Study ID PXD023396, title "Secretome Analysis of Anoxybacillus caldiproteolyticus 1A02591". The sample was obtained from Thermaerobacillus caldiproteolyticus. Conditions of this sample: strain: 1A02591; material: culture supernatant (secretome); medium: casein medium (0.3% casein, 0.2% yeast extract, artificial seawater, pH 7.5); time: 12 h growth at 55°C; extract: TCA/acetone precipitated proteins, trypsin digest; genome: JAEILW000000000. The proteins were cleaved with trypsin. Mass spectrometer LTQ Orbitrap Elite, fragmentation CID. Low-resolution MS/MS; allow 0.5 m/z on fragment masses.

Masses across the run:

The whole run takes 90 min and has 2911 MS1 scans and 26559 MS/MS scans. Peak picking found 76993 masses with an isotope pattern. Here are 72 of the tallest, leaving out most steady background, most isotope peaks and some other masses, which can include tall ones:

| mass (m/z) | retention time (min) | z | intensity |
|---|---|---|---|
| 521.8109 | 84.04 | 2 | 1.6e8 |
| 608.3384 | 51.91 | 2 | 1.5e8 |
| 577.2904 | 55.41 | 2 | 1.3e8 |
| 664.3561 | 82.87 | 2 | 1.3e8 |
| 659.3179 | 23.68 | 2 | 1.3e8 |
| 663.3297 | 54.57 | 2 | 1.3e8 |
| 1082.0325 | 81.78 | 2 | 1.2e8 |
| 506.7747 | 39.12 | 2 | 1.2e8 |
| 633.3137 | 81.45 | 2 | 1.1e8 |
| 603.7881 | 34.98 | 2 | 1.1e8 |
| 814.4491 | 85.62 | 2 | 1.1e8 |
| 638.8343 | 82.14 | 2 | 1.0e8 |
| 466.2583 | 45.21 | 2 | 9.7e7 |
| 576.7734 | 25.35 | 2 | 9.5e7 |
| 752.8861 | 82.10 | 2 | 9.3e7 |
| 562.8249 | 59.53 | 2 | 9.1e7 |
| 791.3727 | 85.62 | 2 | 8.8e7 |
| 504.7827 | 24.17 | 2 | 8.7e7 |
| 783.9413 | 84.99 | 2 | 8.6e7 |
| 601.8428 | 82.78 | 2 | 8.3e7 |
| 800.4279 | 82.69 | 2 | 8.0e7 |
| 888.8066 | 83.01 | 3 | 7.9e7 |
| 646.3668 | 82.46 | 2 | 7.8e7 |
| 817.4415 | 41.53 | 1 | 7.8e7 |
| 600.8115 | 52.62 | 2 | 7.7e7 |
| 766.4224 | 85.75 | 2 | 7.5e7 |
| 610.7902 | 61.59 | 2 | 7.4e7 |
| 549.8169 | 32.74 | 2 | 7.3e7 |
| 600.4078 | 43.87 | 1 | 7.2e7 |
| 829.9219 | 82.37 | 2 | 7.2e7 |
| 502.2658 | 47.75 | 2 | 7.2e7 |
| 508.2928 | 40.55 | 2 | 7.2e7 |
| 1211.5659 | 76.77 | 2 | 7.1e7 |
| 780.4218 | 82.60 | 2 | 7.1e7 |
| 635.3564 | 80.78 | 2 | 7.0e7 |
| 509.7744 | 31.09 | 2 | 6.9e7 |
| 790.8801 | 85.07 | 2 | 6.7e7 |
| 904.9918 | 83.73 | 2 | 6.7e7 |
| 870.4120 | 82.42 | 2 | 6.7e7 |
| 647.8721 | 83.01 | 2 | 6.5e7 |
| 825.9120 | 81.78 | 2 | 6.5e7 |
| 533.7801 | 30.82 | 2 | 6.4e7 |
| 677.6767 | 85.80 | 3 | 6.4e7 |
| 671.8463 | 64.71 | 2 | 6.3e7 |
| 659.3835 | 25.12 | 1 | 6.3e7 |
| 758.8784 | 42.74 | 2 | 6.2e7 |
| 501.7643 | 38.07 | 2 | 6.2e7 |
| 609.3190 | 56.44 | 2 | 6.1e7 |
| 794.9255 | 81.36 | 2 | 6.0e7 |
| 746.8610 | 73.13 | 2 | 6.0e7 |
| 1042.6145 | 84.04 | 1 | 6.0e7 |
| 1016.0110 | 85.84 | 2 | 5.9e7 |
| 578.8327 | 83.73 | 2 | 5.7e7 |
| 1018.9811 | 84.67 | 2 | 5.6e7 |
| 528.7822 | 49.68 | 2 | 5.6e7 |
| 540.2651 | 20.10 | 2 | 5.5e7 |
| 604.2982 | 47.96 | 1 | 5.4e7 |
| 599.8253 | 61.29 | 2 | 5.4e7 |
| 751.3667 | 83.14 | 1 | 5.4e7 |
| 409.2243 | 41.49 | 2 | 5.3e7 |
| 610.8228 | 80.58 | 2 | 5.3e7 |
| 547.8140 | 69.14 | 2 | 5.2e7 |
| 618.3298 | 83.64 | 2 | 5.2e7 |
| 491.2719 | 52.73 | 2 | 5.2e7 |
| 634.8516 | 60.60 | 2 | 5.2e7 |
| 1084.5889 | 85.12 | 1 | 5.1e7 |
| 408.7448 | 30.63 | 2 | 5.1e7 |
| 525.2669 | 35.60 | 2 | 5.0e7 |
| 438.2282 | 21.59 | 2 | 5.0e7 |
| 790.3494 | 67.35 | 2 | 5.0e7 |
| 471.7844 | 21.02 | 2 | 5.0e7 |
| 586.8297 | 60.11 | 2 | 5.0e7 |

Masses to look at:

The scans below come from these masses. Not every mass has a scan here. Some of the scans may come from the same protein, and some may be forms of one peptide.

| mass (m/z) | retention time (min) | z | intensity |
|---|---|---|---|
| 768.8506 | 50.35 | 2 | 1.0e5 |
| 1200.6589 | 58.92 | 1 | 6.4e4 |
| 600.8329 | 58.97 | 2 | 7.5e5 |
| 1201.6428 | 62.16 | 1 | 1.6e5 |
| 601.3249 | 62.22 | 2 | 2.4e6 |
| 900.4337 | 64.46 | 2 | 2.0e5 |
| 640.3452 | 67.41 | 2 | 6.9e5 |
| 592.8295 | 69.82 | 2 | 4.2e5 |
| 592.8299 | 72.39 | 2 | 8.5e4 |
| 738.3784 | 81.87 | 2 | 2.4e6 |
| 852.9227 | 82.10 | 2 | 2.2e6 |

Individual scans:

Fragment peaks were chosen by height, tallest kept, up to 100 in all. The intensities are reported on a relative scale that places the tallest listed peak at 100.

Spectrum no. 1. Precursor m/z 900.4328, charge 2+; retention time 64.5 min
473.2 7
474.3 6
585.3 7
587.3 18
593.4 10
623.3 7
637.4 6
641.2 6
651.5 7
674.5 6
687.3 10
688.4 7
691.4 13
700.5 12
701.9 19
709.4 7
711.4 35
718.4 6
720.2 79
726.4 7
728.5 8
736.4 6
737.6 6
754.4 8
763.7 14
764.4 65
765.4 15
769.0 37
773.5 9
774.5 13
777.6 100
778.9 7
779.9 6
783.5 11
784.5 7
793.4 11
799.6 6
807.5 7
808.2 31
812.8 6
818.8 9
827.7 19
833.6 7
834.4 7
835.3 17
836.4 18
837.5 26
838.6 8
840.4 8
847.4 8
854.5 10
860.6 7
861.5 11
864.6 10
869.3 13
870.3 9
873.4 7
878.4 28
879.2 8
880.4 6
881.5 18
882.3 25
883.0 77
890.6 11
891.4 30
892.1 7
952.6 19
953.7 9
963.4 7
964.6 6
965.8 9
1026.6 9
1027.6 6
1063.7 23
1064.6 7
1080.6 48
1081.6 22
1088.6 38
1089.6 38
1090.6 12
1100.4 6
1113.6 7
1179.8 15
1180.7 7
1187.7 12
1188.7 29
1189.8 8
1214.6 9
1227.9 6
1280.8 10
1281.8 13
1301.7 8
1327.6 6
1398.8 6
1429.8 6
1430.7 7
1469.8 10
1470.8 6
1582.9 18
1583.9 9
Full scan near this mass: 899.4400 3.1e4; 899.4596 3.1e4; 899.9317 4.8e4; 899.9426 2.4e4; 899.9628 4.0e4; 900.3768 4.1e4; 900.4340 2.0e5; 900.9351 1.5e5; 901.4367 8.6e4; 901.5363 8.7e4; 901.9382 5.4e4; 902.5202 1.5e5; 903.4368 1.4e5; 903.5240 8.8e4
Assignment: MDN[Deamidated]GTTVQDHINAAIAK (probable, 90%)
Labelled peaks:
- y5, 473.2
- y6, 587.3
- y7, 700.5
- y14^2, 720.2
- y15^2, 777.6
- y8, 837.5
- y8 13C, 838.6
- parent-H2O^2, 891.4
- y9, 952.6
- y9 13C, 953.7
- b9, 963.4
- y10, 1080.6
- y10 13C, 1081.6
- b10, 1100.4
- y11, 1179.8
- y11 13C, 1180.7
- y12, 1280.8
- b12, 1327.6
- b14, 1469.8
- b14 13C, 1470.8
- b15, 1582.9
- b15 13C, 1583.9

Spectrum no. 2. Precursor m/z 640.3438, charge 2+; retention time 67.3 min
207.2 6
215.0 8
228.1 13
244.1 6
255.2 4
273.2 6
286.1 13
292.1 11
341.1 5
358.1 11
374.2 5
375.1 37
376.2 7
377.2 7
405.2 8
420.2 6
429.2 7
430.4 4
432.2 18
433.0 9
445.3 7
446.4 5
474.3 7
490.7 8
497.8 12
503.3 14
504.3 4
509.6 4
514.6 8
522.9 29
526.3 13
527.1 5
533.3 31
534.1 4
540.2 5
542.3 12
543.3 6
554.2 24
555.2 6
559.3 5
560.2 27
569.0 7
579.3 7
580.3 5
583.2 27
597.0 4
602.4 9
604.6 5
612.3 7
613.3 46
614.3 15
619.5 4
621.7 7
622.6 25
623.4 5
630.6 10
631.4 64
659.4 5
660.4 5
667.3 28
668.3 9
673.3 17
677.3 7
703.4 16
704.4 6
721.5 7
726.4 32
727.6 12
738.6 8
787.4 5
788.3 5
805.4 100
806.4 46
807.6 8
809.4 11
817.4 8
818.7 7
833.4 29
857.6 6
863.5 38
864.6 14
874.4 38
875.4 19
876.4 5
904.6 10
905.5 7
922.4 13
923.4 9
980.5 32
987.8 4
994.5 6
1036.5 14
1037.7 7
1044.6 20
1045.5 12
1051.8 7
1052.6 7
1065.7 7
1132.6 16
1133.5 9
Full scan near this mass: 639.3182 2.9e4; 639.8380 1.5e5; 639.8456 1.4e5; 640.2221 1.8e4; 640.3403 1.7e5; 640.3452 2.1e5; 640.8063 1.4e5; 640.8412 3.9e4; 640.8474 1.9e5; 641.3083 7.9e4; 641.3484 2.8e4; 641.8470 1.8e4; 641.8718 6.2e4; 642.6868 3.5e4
Assignment: DVAMHIAALNPK (confident, 99%)
Labelled peaks:
- b2, 215.0
- y2, 244.1
- b3, 286.1
- y3-NH3, 341.1
- y3, 358.1
- y8^2, 432.2
- y9^2, 497.8
- y10^2, 533.3
- y5, 542.3
- y5 13C, 543.3
- b5, 554.2
- b5 13C, 555.2
- y6, 613.3
- y6 13C, 614.3
- parent-H2O^2, 631.4
- b6, 667.3
- b6 13C, 668.3
- y7, 726.4
- b8, 809.4
- y8, 863.5
- y8 13C, 864.6
- b9, 922.4
- b9 13C, 923.4
- y9, 994.5
- b10, 1036.5
- b10 13C, 1037.7

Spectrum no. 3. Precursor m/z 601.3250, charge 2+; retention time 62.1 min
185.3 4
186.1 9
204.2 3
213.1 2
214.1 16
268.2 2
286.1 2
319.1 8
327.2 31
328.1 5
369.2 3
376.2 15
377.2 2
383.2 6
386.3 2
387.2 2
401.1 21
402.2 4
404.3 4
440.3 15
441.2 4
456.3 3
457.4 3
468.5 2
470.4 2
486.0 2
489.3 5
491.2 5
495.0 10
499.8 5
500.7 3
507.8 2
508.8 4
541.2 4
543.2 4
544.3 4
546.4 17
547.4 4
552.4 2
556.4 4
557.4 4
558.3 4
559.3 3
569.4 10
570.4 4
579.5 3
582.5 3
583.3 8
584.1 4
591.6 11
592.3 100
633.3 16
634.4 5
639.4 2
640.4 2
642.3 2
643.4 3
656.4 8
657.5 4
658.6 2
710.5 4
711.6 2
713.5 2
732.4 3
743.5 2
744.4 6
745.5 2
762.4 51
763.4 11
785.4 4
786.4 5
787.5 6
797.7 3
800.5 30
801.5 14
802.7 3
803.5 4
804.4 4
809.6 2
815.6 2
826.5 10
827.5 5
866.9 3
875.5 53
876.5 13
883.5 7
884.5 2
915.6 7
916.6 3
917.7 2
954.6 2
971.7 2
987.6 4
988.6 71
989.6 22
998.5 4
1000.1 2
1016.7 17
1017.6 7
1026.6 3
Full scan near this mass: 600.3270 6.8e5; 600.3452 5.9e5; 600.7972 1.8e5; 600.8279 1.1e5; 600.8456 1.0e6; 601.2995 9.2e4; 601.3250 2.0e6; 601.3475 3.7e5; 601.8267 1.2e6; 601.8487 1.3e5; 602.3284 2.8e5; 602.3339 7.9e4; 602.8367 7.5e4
Assignment: NVLIESGIGN[Deamidated]GK (confident, 99%)
Labelled peaks:
- a2 or y2-H2O, 186.1
- y2, 204.2
- b2, 214.1
- y3, 319.1
- b3, 327.2
- y4, 376.2
- y4 13C, 377.2
- b4, 440.3
- b4 13C, 441.2
- y5, 489.3
- y10^2, 495.0
- y6, 546.4
- y6 13C, 547.4
- b5-NH3, 552.4
- b5, 569.4
- b5 13C, 570.4
- parent-H2O^2, 592.3
- y7, 633.3
- y7 13C, 634.4
- b6-NH3, 639.4
- b6, 656.4
- b6 13C, 657.5
- b7, 713.5
- y8-H2O, 744.4
- y8, 762.4
- y8 13C, 763.4
- b8-NH3, 809.6
- b8, 826.5
- b8 13C, 827.5
- y9, 875.5
- y9 13C, 876.5
- b9, 883.5
- b9 13C, 884.5
- y10, 988.6
- y10 13C, 989.6
- b10, 998.5

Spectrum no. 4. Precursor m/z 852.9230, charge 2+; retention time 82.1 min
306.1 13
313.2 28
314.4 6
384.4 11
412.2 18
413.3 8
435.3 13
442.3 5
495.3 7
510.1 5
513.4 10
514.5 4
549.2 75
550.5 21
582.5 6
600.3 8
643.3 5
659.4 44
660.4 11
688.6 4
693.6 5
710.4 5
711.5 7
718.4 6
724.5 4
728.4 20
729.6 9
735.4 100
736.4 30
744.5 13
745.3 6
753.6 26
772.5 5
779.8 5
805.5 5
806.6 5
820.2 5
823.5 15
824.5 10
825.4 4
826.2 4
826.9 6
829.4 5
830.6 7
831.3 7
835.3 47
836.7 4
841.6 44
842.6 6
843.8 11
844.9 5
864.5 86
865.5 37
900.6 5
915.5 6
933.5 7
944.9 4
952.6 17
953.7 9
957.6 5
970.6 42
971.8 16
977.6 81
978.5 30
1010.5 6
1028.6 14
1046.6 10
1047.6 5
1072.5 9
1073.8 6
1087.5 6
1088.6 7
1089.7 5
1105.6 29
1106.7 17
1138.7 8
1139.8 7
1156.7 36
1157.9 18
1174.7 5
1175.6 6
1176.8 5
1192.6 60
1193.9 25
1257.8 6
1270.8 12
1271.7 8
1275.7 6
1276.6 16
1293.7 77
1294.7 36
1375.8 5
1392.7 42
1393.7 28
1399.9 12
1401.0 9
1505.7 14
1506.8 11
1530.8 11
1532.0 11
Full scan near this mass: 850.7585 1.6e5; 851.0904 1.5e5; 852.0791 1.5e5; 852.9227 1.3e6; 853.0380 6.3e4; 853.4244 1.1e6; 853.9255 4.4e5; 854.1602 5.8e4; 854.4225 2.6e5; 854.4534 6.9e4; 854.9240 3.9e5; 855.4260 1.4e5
Assignment: AQIVTSQLEWNEMR (confident, 99%)
Labelled peaks:
- y2, 306.1
- b3, 313.2
- a4, 384.4
- b4, 412.2
- y3, 435.3
- b5-H2O, 495.3
- b5, 513.4
- b5 13C, 514.5
- y4, 549.2
- b6-H2O, 582.5
- b6, 600.3
- b7-H2O, 710.4
- b7-NH3, 711.5
- y5-NH3, 718.4
- b7, 728.4
- y5, 735.4
- y5 13C, 736.4
- y12-H2O^2, 744.5
- y12^2, 753.6
- b8-H2O, 823.5
- b8, 841.6
- b8 13C, 842.6
- y6, 864.5
- y6 13C, 865.5
- b9-H2O, 952.6
- b9-H2O 13C, 953.7
- b9, 970.6
- b9 13C, 971.8
- y7, 977.6
- y7 13C, 978.5
- y8-NH3, 1088.6
- y8-NH3 13C, 1089.7
- y8, 1105.6
- y8 13C, 1106.7
- b10-H2O, 1138.7
- b10, 1156.7
- b10 13C, 1157.9
- y9-NH3, 1175.6
- y9, 1192.6
- b11, 1270.8
- b11 13C, 1271.7
- y10-H2O, 1275.7
- y10-NH3, 1276.6
- y10, 1293.7
- y10 13C, 1294.7
- y11-NH3, 1375.8
- y11, 1392.7
- y11 13C, 1393.7
- b12, 1399.9
- b12 13C, 1401.0
- y12, 1505.7
- y12 13C, 1506.8
- b13, 1530.8
- b13 13C, 1532.0

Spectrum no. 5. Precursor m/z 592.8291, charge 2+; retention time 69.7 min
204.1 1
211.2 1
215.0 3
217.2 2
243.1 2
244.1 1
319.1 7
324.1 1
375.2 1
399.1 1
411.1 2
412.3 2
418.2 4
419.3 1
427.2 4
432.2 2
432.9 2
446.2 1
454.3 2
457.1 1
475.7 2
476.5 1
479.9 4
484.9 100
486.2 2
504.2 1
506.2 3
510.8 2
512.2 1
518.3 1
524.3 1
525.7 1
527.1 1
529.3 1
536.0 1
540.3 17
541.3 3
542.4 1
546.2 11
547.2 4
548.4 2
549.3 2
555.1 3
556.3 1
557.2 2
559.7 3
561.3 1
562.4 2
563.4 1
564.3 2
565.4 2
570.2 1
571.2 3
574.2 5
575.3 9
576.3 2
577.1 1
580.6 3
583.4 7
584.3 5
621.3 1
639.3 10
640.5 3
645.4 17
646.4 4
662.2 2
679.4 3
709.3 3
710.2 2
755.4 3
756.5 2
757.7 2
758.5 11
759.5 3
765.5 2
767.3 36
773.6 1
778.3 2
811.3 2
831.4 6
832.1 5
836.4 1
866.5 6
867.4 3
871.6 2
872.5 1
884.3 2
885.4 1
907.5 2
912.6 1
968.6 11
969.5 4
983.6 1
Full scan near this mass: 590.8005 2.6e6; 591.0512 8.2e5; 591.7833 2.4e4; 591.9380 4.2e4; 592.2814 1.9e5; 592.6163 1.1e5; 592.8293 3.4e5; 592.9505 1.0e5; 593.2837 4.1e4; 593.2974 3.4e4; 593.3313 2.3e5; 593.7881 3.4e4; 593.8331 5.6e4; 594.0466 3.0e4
Assignment: TDPLLVQVDGK (confident, 99%)
Labelled peaks:
- b2, 217.2
- y3, 319.1
- y4, 418.2
- y4 13C, 419.3
- b4, 427.2
- y9^2, 484.9
- b5, 540.3
- b5 13C, 541.3
- y5, 546.2
- y5 13C, 547.2
- b6, 639.3
- b6 13C, 640.5
- y6, 645.4
- y6 13C, 646.4
- y7, 758.5
- y7 13C, 759.5
- b7, 767.3
- b8, 866.5
- b8 13C, 867.4
- y9, 968.6
- y9 13C, 969.5

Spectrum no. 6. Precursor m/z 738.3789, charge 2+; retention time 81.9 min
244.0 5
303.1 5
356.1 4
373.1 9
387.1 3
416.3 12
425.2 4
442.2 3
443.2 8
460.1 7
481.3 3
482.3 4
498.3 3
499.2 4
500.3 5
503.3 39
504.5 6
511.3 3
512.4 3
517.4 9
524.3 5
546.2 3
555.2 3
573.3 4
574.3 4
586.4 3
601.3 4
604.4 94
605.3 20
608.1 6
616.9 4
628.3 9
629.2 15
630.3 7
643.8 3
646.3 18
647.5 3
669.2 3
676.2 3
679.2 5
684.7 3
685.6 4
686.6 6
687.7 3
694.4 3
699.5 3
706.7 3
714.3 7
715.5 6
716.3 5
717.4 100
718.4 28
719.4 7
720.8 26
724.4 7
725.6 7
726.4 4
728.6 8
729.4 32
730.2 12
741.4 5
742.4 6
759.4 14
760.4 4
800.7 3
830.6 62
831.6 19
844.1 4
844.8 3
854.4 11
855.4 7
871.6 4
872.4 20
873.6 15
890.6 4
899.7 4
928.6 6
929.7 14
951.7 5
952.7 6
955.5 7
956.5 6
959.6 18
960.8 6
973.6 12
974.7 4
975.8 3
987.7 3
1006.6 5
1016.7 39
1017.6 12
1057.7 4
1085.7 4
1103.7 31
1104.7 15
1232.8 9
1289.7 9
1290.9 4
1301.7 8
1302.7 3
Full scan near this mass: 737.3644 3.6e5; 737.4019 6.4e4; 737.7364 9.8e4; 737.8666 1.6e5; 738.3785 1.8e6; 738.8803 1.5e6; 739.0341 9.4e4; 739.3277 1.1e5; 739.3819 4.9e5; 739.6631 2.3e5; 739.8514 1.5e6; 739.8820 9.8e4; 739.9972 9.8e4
Assignment: WGESGEIITSLQR (confident, 99%)
Labelled peaks:
- b3, 373.1
- y3, 416.3
- b4-H2O, 442.2
- b4-NH3, 443.2
- b4, 460.1
- b5-H2O, 499.2
- y4, 503.3
- y4 13C, 504.5
- b5, 517.4
- y5-H2O, 586.4
- y5, 604.4
- y5 13C, 605.3
- y11^2, 616.9
- b6-H2O, 628.3
- b6, 646.3
- y6-H2O, 699.5
- y6, 717.4
- y6 13C, 718.4
- parent-H2O^2, 729.4
- b7-H2O, 741.4
- b7, 759.4
- b7 13C, 760.4
- y7, 830.6
- y7 13C, 831.6
- b8-H2O, 854.4
- b8-H2O 13C, 855.4
- b8, 872.4
- b8 13C, 873.6
- b9-H2O, 955.5
- y8, 959.6
- y8 13C, 960.8
- b9, 973.6
- b9 13C, 974.7
- y9, 1016.7
- y9 13C, 1017.6
- y10-H2O, 1085.7
- y10, 1103.7
- y10 13C, 1104.7
- y11, 1232.8
- y12, 1289.7
- y12 13C, 1290.9
- b12, 1301.7
- b12 13C, 1302.7

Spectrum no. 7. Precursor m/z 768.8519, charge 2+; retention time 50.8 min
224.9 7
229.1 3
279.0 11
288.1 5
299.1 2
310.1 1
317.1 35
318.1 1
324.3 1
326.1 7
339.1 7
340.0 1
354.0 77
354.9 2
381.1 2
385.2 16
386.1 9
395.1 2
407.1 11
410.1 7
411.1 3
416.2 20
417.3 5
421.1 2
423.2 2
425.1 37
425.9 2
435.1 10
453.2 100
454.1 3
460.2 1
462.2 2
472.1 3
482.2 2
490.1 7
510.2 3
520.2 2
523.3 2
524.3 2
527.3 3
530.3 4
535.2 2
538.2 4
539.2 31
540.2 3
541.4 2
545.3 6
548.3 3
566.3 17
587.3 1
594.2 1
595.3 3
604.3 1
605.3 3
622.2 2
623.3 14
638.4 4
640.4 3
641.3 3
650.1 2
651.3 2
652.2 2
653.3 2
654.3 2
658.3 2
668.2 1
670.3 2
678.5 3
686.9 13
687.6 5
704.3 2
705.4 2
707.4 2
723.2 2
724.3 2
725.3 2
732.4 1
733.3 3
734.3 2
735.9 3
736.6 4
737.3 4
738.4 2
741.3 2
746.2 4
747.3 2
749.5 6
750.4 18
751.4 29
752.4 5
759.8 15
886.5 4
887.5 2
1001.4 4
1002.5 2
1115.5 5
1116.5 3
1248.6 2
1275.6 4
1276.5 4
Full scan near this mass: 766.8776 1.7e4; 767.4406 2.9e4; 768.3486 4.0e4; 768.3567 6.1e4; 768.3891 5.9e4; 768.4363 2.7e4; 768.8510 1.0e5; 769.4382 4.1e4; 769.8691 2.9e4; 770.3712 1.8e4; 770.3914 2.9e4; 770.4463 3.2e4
Assignment: YPC[Carbamidomethyl]NDNNQIELR picked at isotope +1 (probable, 90%)
Labelled peaks:
- y2, 288.1
- y4, 530.3
- b4, 535.2
- y5-H2O, 640.4
- y5-NH3, 641.3
- b5, 650.1
- y11^2, 686.9
- b6-H2O, 746.2
- y7, 886.5
- y7 13C, 887.5
- y8, 1001.4
- y8 13C, 1002.5
- y9, 1115.5
- y9 13C, 1116.5
- y10, 1275.6
- y10 13C, 1276.5

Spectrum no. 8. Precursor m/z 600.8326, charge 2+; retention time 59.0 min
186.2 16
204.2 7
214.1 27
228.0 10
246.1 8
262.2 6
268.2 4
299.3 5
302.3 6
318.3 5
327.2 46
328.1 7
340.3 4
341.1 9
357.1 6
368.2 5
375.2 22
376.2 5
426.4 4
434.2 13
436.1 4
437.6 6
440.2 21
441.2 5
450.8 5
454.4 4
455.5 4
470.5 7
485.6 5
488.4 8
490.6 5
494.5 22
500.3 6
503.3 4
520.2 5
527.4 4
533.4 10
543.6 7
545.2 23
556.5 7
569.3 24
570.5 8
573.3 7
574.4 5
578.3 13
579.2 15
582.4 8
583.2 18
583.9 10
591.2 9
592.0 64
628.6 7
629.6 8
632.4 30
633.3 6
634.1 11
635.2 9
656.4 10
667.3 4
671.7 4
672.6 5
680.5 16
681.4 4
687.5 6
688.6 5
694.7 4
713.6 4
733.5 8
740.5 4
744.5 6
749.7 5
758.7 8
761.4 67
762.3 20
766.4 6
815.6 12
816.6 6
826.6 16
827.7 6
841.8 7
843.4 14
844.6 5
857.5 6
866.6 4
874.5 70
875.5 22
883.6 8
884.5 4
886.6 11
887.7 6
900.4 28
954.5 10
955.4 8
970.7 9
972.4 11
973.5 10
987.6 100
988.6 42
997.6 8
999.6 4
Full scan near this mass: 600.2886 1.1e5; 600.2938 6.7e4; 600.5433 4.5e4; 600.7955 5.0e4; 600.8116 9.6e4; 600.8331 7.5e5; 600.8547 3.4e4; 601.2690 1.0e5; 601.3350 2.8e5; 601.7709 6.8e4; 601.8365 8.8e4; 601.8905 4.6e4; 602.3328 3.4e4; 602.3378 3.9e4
Against scan 3, the neutral mass is about 0.98 Da lighter. Recurring here: scan 3's b3, b4, b5, b6, b8, b9, y2 and y10^2.
Assignment: NVLIESGIGNGK (confident, 99%)
Labelled peaks:
- a2 or y2-H2O, 186.2
- y2, 204.2
- b2, 214.1
- y3, 318.3
- b3, 327.2
- y4, 375.2
- y4 13C, 376.2
- b4, 440.2
- b4 13C, 441.2
- y5, 488.4
- y10^2, 494.5
- y6, 545.2
- b5, 569.3
- b5 13C, 570.5
- parent-H2O^2, 592.0
- y7, 632.4
- y7 13C, 633.3
- b6, 656.4
- y8, 761.4
- y8 13C, 762.3
- b8, 826.6
- b8 13C, 827.7
- y9, 874.5
- y9 13C, 875.5
- b9, 883.6
- b9 13C, 884.5
- y10, 987.6
- y10 13C, 988.6
- b10, 997.6

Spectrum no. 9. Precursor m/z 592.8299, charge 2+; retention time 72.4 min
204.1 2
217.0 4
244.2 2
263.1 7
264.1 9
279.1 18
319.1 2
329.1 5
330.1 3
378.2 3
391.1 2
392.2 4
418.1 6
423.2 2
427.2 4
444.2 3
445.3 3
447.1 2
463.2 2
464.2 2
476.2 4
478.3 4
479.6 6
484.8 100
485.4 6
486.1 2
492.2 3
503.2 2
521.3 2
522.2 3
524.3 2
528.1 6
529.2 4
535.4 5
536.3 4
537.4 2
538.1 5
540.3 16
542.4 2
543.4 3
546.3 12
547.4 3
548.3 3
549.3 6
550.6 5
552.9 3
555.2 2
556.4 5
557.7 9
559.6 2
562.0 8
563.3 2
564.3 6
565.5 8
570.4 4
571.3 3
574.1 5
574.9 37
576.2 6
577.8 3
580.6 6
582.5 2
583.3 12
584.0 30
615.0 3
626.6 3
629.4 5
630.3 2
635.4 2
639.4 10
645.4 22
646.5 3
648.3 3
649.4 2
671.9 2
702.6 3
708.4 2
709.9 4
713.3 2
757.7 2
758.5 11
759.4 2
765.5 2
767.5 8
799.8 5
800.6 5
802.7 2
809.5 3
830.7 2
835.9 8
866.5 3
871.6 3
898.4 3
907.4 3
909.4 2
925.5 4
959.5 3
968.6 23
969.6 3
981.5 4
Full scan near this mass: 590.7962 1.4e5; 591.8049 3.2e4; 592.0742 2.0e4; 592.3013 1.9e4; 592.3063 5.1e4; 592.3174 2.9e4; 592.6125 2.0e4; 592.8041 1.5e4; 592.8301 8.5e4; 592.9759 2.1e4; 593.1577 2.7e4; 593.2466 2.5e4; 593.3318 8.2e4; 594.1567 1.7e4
Same precursor as scan 5, but 3 min later. Shared peaks include scan 5's b7, b8, y3, y5, y6, y7, y9 and y9^2.
Assignment: TDPLLVQVDGK (confident, 99%)
Labelled peaks:
- b2, 217.0
- y3, 319.1
- b4, 427.2
- y9^2, 484.8
- b5, 540.3
- y5, 546.3
- y5 13C, 547.4
- parent-H2O^2, 584.0
- b6, 639.4
- y6, 645.4
- y6 13C, 646.5
- y7, 758.5
- y7 13C, 759.4
- b7, 767.5
- b8, 866.5
- y8, 871.6
- y9, 968.6
- y9 13C, 969.6
- b9, 981.5

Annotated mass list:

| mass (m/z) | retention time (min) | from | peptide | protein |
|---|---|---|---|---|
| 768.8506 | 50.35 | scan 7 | YPC[Carbamidomethyl]NDNNQIELR picked at isotope +1 | Glyoxylase-like metal-dependent hydrolase (Beta-lactamase superfamily II) (A0A7V9Z4K3) |
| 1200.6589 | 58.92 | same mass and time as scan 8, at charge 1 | NVLIESGIGNGK | Glyoxylase-like metal-dependent hydrolase (Beta-lactamase superfamily II) (A0A7V9Z4K3) |
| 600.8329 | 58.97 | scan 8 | NVLIESGIGNGK | Glyoxylase-like metal-dependent hydrolase (Beta-lactamase superfamily II) (A0A7V9Z4K3) |
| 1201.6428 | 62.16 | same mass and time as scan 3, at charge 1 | NVLIESGIGN[Deamidated]GK | Glyoxylase-like metal-dependent hydrolase (Beta-lactamase superfamily II) (A0A7V9Z4K3) |
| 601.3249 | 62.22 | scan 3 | NVLIESGIGN[Deamidated]GK | Glyoxylase-like metal-dependent hydrolase (Beta-lactamase superfamily II) (A0A7V9Z4K3) |
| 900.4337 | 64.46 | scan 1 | MDN[Deamidated]GTTVQDHINAAIAK | tsf |
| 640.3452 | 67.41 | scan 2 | DVAMHIAALNPK | tsf |
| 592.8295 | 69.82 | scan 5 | TDPLLVQVDGK | Glyoxylase-like metal-dependent hydrolase (Beta-lactamase superfamily II) (A0A7V9Z4K3) |
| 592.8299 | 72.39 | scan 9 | TDPLLVQVDGK | Glyoxylase-like metal-dependent hydrolase (Beta-lactamase superfamily II) (A0A7V9Z4K3) |
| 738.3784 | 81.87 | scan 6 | WGESGEIITSLQR | Glyoxylase-like metal-dependent hydrolase (Beta-lactamase superfamily II) (A0A7V9Z4K3) |
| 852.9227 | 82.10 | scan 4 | AQIVTSQLEWNEMR | Glyoxylase-like metal-dependent hydrolase (Beta-lactamase superfamily II) (A0A7V9Z4K3) |

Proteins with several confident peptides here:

- Scans 1 and 2: 2 peptides of Elongation factor Ts (tsf, A0A7V9Z4K8, Thermaerobacillus caldiproteolyticus). These scans cover residues 115-131 and 179-190 of its 293 residues.
- Scans 3, 4, 5, 6, 7, 8 and 9: 5 peptides of Glyoxylase-like metal-dependent hydrolase (Beta-lactamase superfamily II) (HNR31_000605, A0A7V9Z4K3, Thermaerobacillus caldiproteolyticus). These scans cover residues 39-73, 135-148 and 266-278 of its 280 residues.